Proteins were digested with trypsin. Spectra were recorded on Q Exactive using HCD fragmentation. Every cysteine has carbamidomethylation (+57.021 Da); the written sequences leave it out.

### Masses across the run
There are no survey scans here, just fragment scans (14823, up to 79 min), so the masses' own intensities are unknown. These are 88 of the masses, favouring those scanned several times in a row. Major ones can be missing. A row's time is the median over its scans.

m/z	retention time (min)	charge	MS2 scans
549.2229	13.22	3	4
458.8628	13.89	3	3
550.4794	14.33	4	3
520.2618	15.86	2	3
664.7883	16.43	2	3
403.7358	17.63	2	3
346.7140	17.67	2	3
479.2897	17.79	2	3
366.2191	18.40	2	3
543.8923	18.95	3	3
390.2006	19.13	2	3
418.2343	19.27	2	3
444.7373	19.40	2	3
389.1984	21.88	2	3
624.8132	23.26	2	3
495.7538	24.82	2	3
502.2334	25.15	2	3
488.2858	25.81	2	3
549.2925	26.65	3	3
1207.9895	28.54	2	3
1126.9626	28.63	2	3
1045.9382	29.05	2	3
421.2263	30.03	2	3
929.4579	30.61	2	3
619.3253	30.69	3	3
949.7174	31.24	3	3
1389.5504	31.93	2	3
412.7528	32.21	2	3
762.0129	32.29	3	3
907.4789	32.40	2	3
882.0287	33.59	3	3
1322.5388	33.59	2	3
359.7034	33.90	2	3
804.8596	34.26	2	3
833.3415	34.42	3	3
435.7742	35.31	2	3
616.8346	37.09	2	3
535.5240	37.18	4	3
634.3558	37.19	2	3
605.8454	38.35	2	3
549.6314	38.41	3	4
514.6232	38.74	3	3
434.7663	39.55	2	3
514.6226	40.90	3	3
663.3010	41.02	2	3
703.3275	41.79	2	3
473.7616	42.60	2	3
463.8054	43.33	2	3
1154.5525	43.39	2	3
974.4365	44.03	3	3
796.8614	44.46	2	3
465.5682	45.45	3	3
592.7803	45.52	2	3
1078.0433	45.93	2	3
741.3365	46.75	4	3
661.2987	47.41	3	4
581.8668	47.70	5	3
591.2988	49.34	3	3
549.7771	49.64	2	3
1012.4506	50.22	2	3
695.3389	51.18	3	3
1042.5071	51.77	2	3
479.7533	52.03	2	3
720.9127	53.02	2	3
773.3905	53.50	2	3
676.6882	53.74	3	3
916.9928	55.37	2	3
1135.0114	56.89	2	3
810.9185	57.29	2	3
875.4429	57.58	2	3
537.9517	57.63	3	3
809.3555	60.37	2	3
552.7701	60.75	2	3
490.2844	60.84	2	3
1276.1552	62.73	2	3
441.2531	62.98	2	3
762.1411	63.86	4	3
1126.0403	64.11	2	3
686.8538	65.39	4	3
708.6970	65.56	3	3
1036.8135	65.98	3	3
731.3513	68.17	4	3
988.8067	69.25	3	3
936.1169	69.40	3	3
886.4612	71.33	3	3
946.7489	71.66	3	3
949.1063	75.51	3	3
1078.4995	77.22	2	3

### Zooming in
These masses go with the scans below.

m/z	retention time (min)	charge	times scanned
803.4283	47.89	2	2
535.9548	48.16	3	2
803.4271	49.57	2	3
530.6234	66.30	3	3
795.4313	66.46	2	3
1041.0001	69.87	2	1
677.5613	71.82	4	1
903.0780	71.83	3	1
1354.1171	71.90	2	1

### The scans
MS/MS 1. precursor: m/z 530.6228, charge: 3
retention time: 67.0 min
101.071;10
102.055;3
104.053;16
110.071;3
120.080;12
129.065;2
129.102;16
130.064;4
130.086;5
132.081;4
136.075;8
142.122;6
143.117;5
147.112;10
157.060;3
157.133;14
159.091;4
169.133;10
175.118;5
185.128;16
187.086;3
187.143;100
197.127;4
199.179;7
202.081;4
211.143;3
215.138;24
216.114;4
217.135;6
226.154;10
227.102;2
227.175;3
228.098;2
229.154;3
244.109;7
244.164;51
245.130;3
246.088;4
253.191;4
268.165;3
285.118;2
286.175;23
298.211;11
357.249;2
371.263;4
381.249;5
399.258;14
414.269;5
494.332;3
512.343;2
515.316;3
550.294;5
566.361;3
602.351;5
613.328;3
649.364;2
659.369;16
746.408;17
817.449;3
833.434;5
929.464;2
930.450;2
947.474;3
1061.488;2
Putative peptide: TIALIMNSSGSTGLPK
Confidence in the match: 0.99
Close rivals: none close
Peak identities: 147.112 is y1 | 244.164 is y2 | 357.249 is y3 | 414.269 is y4 | 515.316 is y5 | 602.351 is y6 | 659.369 is y7 | 746.408 is y8 | 833.434 is y9 | 947.474 is y10 | 215.138 is b2 | 286.175 is b3 | 399.258 is b4 | 512.343 is b5 | 129.102 is y1-H2O | 130.086 is y1-NH3 | 226.154 is y2-H2O | 929.464 is y10-H2O | 930.450 is y10-NH3 | 1061.488 is y11-NH3 | 197.127 is b2-H2O | 268.165 is b3-H2O | 381.249 is b4-H2O | 494.332 is b5-H2O | 187.143 is a2 | 371.263 is a4 | 157.133 is internal IA-CO | 185.128 is internal IA | 199.179 is internal LI-CO | 202.081 is internal NS | 211.143 is internal LP | 217.135 is internal IM-CO | 227.175 is internal LI | 245.130 is internal IM | 246.088 is internal MN | 298.211 is internal IAL | 104.053 is imm M

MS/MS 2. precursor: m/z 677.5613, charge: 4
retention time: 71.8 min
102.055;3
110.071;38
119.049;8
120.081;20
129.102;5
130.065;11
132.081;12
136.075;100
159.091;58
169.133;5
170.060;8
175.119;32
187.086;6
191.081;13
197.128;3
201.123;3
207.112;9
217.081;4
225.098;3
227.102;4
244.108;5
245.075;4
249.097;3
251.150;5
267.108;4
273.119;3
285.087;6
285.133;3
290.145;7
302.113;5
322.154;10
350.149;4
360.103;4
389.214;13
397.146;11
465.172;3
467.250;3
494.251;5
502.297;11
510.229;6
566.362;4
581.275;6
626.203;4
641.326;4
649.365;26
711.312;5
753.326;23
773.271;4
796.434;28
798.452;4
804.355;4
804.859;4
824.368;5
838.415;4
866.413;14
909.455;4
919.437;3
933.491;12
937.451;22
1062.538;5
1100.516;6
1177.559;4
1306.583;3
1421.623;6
Putative peptide: GWLHSGDIAYWDEDEHFFIVDR
Confidence in the match: 0.50
Close rivals: GWLHSGDLAYWDEDEHFFIVDR (confidence 0.50)
Leucine and isoleucine cannot be told apart here.
Peak identities for the first candidate: 175.119 is y1 | 290.145 is y2 | 389.214 is y3 | 502.297 is y4 | 649.365 is y5 | 796.434 is y6 | 933.491 is y7 | 467.250 is y7(2+) | 1062.538 is y8 | 1177.559 is y9 | 1421.623 is y11 | 711.312 is y11(2+) | 804.355 is y12(2+) | 244.108 is b2 | 494.251 is b4 | 581.275 is b5 | 753.326 is b7 | 866.413 is b8 | 937.451 is b9 | 1100.516 is b10 | 273.119 is y2-NH3 | 919.437 is b9-H2O | 838.415 is a8 | 909.455 is a9 | 217.081 is internal DE-CO | 225.098 is internal HS | 245.075 is internal DE | 249.097 is internal EH-H2O | 251.150 is internal LH | 267.108 is internal EH | 285.133 is internal HF | 302.113 is internal WD | 322.154 is internal YW-CO | 350.149 is internal YW | 360.103 is internal DED | 397.146 is internal HSGD | 102.055 is imm E | 110.071 is imm H | 120.081 is imm F | 136.075 is imm Y | 159.091 is imm W | 804.859 is y12(2+) 13C

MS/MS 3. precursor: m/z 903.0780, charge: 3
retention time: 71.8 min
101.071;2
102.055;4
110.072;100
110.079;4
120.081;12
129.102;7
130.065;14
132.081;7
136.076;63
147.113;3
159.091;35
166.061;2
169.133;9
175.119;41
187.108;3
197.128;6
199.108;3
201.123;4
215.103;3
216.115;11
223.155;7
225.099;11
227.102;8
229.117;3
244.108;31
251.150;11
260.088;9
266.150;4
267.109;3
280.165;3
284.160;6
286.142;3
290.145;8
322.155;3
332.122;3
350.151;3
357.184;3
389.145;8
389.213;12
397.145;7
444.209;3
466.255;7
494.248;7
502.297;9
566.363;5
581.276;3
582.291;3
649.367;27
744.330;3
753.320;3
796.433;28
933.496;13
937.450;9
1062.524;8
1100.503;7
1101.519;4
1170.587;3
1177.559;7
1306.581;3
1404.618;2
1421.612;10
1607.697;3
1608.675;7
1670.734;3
Putative peptide: GWLHSGDIAYWDEDEHFFIVDR
Confidence in the match: 0.50
Close rivals: GWLHSGDLAYWDEDEHFFIVDR (confidence 0.50)
Leucine and isoleucine cannot be told apart here.
Peak identities for the first candidate: 175.119 is y1 | 290.145 is y2 | 389.213 is y3 | 502.297 is y4 | 649.367 is y5 | 796.433 is y6 | 933.496 is y7 | 1062.524 is y8 | 1177.559 is y9 | 1306.581 is y10 | 1421.612 is y11 | 1607.697 is y12 | 244.108 is b2 | 494.248 is b4 | 581.276 is b5 | 753.320 is b7 | 937.450 is b9 | 1100.503 is b10 | 1404.618 is y11-NH3 | 216.115 is a2 | 466.255 is a4 | 187.108 is internal VD-CO | 201.123 is internal DI-CO | 215.103 is internal VD | 223.155 is internal LH-CO | 225.099 is internal HS | 229.117 is internal DI | 251.150 is internal LH | 260.088 is internal SGD | 267.109 is internal EH | 322.155 is internal YW-CO | 350.151 is internal YW | 397.145 is internal HSGD | 102.055 is imm E | 110.072 is imm H | 120.081 is imm F | 136.076 is imm Y | 159.091 is imm W

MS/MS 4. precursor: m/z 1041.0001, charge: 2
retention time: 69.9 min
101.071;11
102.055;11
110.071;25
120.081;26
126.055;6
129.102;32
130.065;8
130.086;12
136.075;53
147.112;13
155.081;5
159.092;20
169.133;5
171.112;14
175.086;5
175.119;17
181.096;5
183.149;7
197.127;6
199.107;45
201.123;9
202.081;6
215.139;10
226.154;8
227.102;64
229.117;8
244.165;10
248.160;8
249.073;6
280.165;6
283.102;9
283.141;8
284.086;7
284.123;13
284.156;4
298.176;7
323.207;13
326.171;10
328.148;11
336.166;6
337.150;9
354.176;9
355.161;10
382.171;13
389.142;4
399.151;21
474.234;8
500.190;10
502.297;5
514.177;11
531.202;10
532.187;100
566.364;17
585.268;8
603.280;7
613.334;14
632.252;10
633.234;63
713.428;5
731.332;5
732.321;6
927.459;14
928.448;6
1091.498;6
Putative peptide: QGYGLTETTSAILITPEGDD
Confidence in the match: 0.60
Close rivals: something else (confidence 0.40)
Peak identities: 249.073 is y2 | 532.187 is y5 | 633.234 is y6 | 514.177 is y5-H2O | 389.142 is b4-NH3 | 603.280 is b6-NH3 | 731.332 is b7-H2O | 732.321 is b7-NH3 | 1091.498 is b11-H2O | 101.071 is a1 | 284.123 is internal PEG | 328.148 is internal TPE | 399.151 is internal PEGD | 102.055 is imm E | 136.075 is imm Y

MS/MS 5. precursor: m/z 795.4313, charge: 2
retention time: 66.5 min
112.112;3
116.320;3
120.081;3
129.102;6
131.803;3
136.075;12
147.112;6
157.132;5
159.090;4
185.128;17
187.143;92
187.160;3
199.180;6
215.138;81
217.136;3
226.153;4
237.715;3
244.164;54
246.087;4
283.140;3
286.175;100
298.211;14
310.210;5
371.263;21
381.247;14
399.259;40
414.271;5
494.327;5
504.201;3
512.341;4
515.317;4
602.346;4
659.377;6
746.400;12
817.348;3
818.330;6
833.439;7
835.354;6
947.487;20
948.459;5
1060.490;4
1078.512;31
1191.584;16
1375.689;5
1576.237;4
Same neutral mass as scan 1, in a different charge state. The peaks in common include that scan's y2, y4, y5, y6, y7, y8, y9 and y10.
Putative peptide: TIALIMNSSGSTGLPK
Confidence in the match: 0.99
Close rivals: none close
Peak identities: 147.112 is y1 | 244.164 is y2 | 414.271 is y4 | 515.317 is y5 | 602.346 is y6 | 659.377 is y7 | 746.400 is y8 | 833.439 is y9 | 947.487 is y10 | 1078.512 is y11 | 1191.584 is y12 | 215.138 is b2 | 286.175 is b3 | 399.259 is b4 | 512.341 is b5 | 129.102 is y1-H2O | 226.153 is y2-H2O | 1060.490 is y11-H2O | 381.247 is b4-H2O | 494.327 is b5-H2O | 187.143 is a2 | 371.263 is a4 | 157.132 is internal IA-CO | 185.128 is internal IA | 246.087 is internal MN | 298.211 is internal IAL

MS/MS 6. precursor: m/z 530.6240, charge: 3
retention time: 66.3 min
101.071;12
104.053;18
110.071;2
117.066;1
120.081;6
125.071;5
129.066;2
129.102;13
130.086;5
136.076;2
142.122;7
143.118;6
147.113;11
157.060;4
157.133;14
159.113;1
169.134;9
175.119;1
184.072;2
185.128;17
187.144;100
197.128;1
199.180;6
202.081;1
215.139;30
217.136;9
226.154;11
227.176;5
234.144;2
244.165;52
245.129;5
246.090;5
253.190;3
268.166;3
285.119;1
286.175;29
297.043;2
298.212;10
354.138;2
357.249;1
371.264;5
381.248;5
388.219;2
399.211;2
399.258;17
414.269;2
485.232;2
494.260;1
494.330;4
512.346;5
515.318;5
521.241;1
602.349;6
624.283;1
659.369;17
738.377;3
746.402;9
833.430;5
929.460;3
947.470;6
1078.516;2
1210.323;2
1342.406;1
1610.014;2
The same neutral mass as scan 5, in a different charge state and at about the same time. The peaks in common include that scan's y4, y5, y6, y7, y8, y9, y10 and y11.
Putative peptide: TIALIMNSSGSTGLPK
Confidence in the match: 0.99
Close rivals: none close
Peak identities: 147.113 is y1 | 244.165 is y2 | 357.249 is y3 | 414.269 is y4 | 515.318 is y5 | 602.349 is y6 | 659.369 is y7 | 746.402 is y8 | 833.430 is y9 | 947.470 is y10 | 1078.516 is y11 | 215.139 is b2 | 286.175 is b3 | 399.258 is b4 | 512.346 is b5 | 129.102 is y1-H2O | 130.086 is y1-NH3 | 226.154 is y2-H2O | 929.460 is y10-H2O | 197.128 is b2-H2O | 268.166 is b3-H2O | 381.248 is b4-H2O | 494.330 is b5-H2O | 187.144 is a2 | 371.264 is a4 | 157.133 is internal IA-CO | 184.072 is internal NS-H2O | 185.128 is internal IA | 199.180 is internal LI-CO | 202.081 is internal NS | 217.136 is internal IM-CO | 227.176 is internal LI | 245.129 is internal IM | 246.090 is internal MN | 298.212 is internal IAL | 104.053 is imm M

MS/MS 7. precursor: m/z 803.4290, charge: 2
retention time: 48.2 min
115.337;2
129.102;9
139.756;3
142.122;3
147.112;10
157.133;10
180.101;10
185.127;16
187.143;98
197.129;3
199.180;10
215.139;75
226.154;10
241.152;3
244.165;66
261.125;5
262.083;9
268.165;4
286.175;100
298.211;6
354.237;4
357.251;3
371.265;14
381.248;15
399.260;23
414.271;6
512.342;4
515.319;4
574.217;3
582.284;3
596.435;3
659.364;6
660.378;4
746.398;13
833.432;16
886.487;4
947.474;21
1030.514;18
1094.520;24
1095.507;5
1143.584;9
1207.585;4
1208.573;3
Relative to scan 6, the neutral mass is about 15.99 Da heavier. Shared peaks include that scan's y1, y2, y3, y4, y5, y7, y8 and y9. Moved by the same mass: that scan's y11 to 1094.520.
Putative peptide: TIALIM[Oxidation]NSSGSTGLPK
Confidence in the match: 0.99
Close rivals: none close
Peak identities: 147.112 is y1 | 244.165 is y2 | 357.251 is y3 | 414.271 is y4 | 515.319 is y5 | 659.364 is y7 | 746.398 is y8 | 833.432 is y9 | 1094.520 is y11 | 1207.585 is y12 | 215.139 is b2 | 286.175 is b3 | 399.260 is b4 | 512.342 is b5 | 947.474 is b9 | 129.102 is y1-H2O | 226.154 is y2-H2O | 1030.514 is y11-CH4SO | 197.129 is b2-H2O | 268.165 is b3-H2O | 381.248 is b4-H2O | 187.143 is a2 | 371.265 is a4 | 157.133 is internal IA-CO | 185.127 is internal IA | 261.125 is internal IM[Oxidation] | 262.083 is internal M[Oxidation]N | 298.211 is internal IAL

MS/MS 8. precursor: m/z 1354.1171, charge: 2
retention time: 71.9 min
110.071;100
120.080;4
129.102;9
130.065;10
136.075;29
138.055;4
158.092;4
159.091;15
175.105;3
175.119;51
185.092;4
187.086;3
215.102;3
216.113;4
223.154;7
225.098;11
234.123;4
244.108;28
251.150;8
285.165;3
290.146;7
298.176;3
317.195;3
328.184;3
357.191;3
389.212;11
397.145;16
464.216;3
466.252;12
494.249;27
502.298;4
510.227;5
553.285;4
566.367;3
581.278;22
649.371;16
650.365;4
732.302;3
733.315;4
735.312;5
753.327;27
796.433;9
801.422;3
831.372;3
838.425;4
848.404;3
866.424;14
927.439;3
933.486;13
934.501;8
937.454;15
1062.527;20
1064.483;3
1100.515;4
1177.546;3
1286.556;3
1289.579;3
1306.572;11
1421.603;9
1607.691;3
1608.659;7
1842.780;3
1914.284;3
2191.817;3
Putative peptide: GWLHSGDIAYWDEDEHFFIVDR
Confidence in the match: 0.50
Close rivals: GWLHSGDLAYWDEDEHFFIVDR (confidence 0.50)
Leucine and isoleucine cannot be told apart here.
Peak identities for the first candidate: 175.119 is y1 | 290.146 is y2 | 389.212 is y3 | 502.298 is y4 | 649.371 is y5 | 796.433 is y6 | 933.486 is y7 | 1062.527 is y8 | 1177.546 is y9 | 1607.691 is y12 | 244.108 is b2 | 357.191 is b3 | 494.249 is b4 | 581.278 is b5 | 753.327 is b7 | 866.424 is b8 | 937.454 is b9 | 1100.515 is b10 | 158.092 is y1-NH3 | 1289.579 is y10-NH3 | 735.312 is b7-H2O | 848.404 is b8-H2O | 216.113 is a2 | 466.252 is a4 | 553.285 is a5 | 215.102 is internal VD | 223.154 is internal LH-CO | 225.098 is internal HS | 251.150 is internal LH | 328.184 is internal IVD | 397.145 is internal HSGD | 110.071 is imm H | 120.080 is imm F | 136.075 is imm Y | 159.091 is imm W

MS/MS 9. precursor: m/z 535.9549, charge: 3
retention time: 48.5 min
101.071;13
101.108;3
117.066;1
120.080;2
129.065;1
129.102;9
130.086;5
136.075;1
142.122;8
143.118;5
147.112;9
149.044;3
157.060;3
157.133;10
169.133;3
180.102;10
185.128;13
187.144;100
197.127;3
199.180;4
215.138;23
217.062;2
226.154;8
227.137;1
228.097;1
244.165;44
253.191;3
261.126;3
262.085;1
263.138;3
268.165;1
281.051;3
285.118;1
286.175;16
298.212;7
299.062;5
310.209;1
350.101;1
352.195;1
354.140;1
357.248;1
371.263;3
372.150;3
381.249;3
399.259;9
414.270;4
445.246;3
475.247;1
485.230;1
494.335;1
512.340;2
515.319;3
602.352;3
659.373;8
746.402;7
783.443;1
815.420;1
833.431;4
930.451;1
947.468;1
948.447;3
Same neutral mass as scan 7, in a different charge state and at about the same time. The peaks in common include that scan's b5, y1, y2, y3, y4, y5, y8 and y9.
Putative peptide: TIALIM[Oxidation]NSSGSTGLPK
Confidence in the match: 0.99
Close rivals: none close
Peak identities: 147.112 is y1 | 244.165 is y2 | 357.248 is y3 | 414.270 is y4 | 515.319 is y5 | 602.352 is y6 | 746.402 is y8 | 833.431 is y9 | 215.138 is b2 | 286.175 is b3 | 399.259 is b4 | 512.340 is b5 | 659.373 is b6 | 129.102 is y1-H2O | 130.086 is y1-NH3 | 226.154 is y2-H2O | 227.137 is y2-NH3 | 815.420 is y9-H2O | 197.127 is b2-H2O | 268.165 is b3-H2O | 381.249 is b4-H2O | 494.335 is b5-H2O | 930.451 is b9-NH3 | 187.144 is a2 | 371.263 is a4 | 157.133 is internal IA-CO | 185.128 is internal IA | 261.126 is internal IM[Oxidation] | 262.085 is internal M[Oxidation]N | 298.212 is internal IAL | 445.246 is internal ALIM[Oxidation] | 101.108 is imm K

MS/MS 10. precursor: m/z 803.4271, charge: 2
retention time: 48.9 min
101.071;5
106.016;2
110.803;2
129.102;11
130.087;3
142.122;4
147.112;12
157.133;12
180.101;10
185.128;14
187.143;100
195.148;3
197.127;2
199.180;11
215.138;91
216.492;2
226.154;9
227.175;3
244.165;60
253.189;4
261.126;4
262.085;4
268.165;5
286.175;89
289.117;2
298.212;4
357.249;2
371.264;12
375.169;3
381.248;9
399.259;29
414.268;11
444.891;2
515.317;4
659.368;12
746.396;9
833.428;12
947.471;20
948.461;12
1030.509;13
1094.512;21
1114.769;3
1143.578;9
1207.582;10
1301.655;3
Same neutral mass as scan 9, at another charge and at about the same time. Recurring here: that scan's b6, y1, y2, y3, y4, y5, y8 and y9.
Putative peptide: TIALIM[Oxidation]NSSGSTGLPK
Confidence in the match: 0.99
Close rivals: none close
Peak identities: 147.112 is y1 | 244.165 is y2 | 357.249 is y3 | 414.268 is y4 | 515.317 is y5 | 746.396 is y8 | 833.428 is y9 | 1094.512 is y11 | 1207.582 is y12 | 215.138 is b2 | 286.175 is b3 | 399.259 is b4 | 659.368 is b6 | 947.471 is b9 | 129.102 is y1-H2O | 130.087 is y1-NH3 | 226.154 is y2-H2O | 1030.509 is y11-CH4SO | 197.127 is b2-H2O | 268.165 is b3-H2O | 381.248 is b4-H2O | 187.143 is a2 | 371.264 is a4 | 157.133 is internal IA-CO | 185.128 is internal IA | 199.180 is internal LI-CO | 227.175 is internal LI | 261.126 is internal IM[Oxidation] | 262.085 is internal M[Oxidation]N | 298.212 is internal IAL | 375.169 is internal IM[Oxidation]N

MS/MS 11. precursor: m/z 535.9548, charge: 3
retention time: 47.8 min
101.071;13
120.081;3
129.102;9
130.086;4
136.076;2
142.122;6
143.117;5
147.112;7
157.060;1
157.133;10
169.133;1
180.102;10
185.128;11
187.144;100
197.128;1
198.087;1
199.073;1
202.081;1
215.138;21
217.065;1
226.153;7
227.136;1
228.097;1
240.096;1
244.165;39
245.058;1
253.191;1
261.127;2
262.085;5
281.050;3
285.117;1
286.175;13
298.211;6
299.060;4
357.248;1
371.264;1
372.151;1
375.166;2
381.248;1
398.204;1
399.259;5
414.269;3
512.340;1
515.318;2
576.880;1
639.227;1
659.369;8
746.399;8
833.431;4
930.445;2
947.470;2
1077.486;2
The same precursor as scan 9. The peaks in common include that scan's b6, y1, y2, y3, y4, y5, y8 and y9.
Putative peptide: TIALIM[Oxidation]NSSGSTGLPK
Confidence in the match: 0.99
Close rivals: none close
Peak identities: 147.112 is y1 | 244.165 is y2 | 357.248 is y3 | 414.269 is y4 | 515.318 is y5 | 746.399 is y8 | 833.431 is y9 | 215.138 is b2 | 286.175 is b3 | 399.259 is b4 | 512.340 is b5 | 659.369 is b6 | 947.470 is b9 | 129.102 is y1-H2O | 130.086 is y1-NH3 | 226.153 is y2-H2O | 227.136 is y2-NH3 | 1077.486 is y11-NH3 | 197.128 is b2-H2O | 381.248 is b4-H2O | 930.445 is b9-NH3 | 187.144 is a2 | 371.264 is a4 | 157.133 is internal IA-CO | 185.128 is internal IA | 202.081 is internal NS | 261.127 is internal IM[Oxidation] | 262.085 is internal M[Oxidation]N | 298.211 is internal IAL | 375.166 is internal IM[Oxidation]N

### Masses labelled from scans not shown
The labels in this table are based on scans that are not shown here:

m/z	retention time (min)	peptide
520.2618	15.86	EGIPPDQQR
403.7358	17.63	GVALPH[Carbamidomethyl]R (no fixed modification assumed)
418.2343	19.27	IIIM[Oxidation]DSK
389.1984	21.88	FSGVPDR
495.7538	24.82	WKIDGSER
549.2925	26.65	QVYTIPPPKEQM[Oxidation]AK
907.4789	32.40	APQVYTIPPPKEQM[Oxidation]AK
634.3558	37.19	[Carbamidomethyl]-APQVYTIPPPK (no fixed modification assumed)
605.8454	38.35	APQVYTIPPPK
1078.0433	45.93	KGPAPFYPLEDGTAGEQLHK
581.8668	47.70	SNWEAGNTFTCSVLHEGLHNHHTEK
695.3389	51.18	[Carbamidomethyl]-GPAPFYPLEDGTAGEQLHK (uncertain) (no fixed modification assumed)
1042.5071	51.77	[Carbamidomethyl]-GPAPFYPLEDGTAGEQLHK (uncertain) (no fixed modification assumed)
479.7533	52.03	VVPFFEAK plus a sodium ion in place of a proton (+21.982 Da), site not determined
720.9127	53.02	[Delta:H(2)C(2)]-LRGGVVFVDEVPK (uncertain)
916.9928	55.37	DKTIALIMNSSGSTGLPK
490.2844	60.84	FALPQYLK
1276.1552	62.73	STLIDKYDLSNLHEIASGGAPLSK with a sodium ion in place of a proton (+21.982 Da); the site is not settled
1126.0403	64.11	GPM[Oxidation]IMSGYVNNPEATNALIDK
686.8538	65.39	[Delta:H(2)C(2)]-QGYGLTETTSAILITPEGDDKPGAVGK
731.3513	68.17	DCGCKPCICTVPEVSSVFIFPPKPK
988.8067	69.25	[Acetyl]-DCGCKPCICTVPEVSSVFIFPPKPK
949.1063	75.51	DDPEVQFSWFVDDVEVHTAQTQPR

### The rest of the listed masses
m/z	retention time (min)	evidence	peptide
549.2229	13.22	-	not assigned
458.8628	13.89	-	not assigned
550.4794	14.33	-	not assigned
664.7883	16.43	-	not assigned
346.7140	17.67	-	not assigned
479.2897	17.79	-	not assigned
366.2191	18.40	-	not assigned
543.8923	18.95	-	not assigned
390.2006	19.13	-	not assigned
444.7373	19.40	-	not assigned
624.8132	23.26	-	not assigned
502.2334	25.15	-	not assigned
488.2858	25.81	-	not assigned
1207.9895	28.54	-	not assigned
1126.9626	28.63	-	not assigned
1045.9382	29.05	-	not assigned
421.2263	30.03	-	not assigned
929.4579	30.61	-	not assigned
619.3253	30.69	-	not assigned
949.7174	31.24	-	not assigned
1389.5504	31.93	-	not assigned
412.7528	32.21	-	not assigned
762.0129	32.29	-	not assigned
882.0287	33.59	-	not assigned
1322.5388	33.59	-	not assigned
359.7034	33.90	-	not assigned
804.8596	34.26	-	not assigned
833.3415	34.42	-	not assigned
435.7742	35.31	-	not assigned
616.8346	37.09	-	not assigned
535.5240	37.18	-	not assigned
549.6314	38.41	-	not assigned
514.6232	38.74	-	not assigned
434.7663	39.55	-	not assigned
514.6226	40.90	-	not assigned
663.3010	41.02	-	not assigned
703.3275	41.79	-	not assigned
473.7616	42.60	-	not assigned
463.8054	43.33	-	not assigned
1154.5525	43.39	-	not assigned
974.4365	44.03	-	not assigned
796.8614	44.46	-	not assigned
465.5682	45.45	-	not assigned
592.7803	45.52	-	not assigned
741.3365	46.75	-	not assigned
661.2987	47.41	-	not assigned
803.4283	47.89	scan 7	TIALIM[Oxidation]NSSGSTGLPK
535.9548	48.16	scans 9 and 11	TIALIM[Oxidation]NSSGSTGLPK
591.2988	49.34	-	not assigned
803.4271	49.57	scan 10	TIALIM[Oxidation]NSSGSTGLPK
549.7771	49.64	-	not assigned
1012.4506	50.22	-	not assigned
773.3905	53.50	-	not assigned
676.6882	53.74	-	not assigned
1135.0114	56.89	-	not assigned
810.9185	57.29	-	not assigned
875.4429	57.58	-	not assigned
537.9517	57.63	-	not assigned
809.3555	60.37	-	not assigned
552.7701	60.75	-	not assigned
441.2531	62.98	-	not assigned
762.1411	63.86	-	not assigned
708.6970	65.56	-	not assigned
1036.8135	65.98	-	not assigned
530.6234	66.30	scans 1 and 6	TIALIMNSSGSTGLPK
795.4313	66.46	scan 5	TIALIMNSSGSTGLPK
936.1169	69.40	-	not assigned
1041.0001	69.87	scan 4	QGYGLTETTSAILITPEGDD (uncertain)
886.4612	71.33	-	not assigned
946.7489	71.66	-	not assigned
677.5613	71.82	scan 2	GWLHSGDIAYWDEDEHFFIVDR (I or L uncertain)
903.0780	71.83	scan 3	GWLHSGDIAYWDEDEHFFIVDR (I or L uncertain)
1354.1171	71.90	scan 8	GWLHSGDIAYWDEDEHFFIVDR (I or L uncertain)
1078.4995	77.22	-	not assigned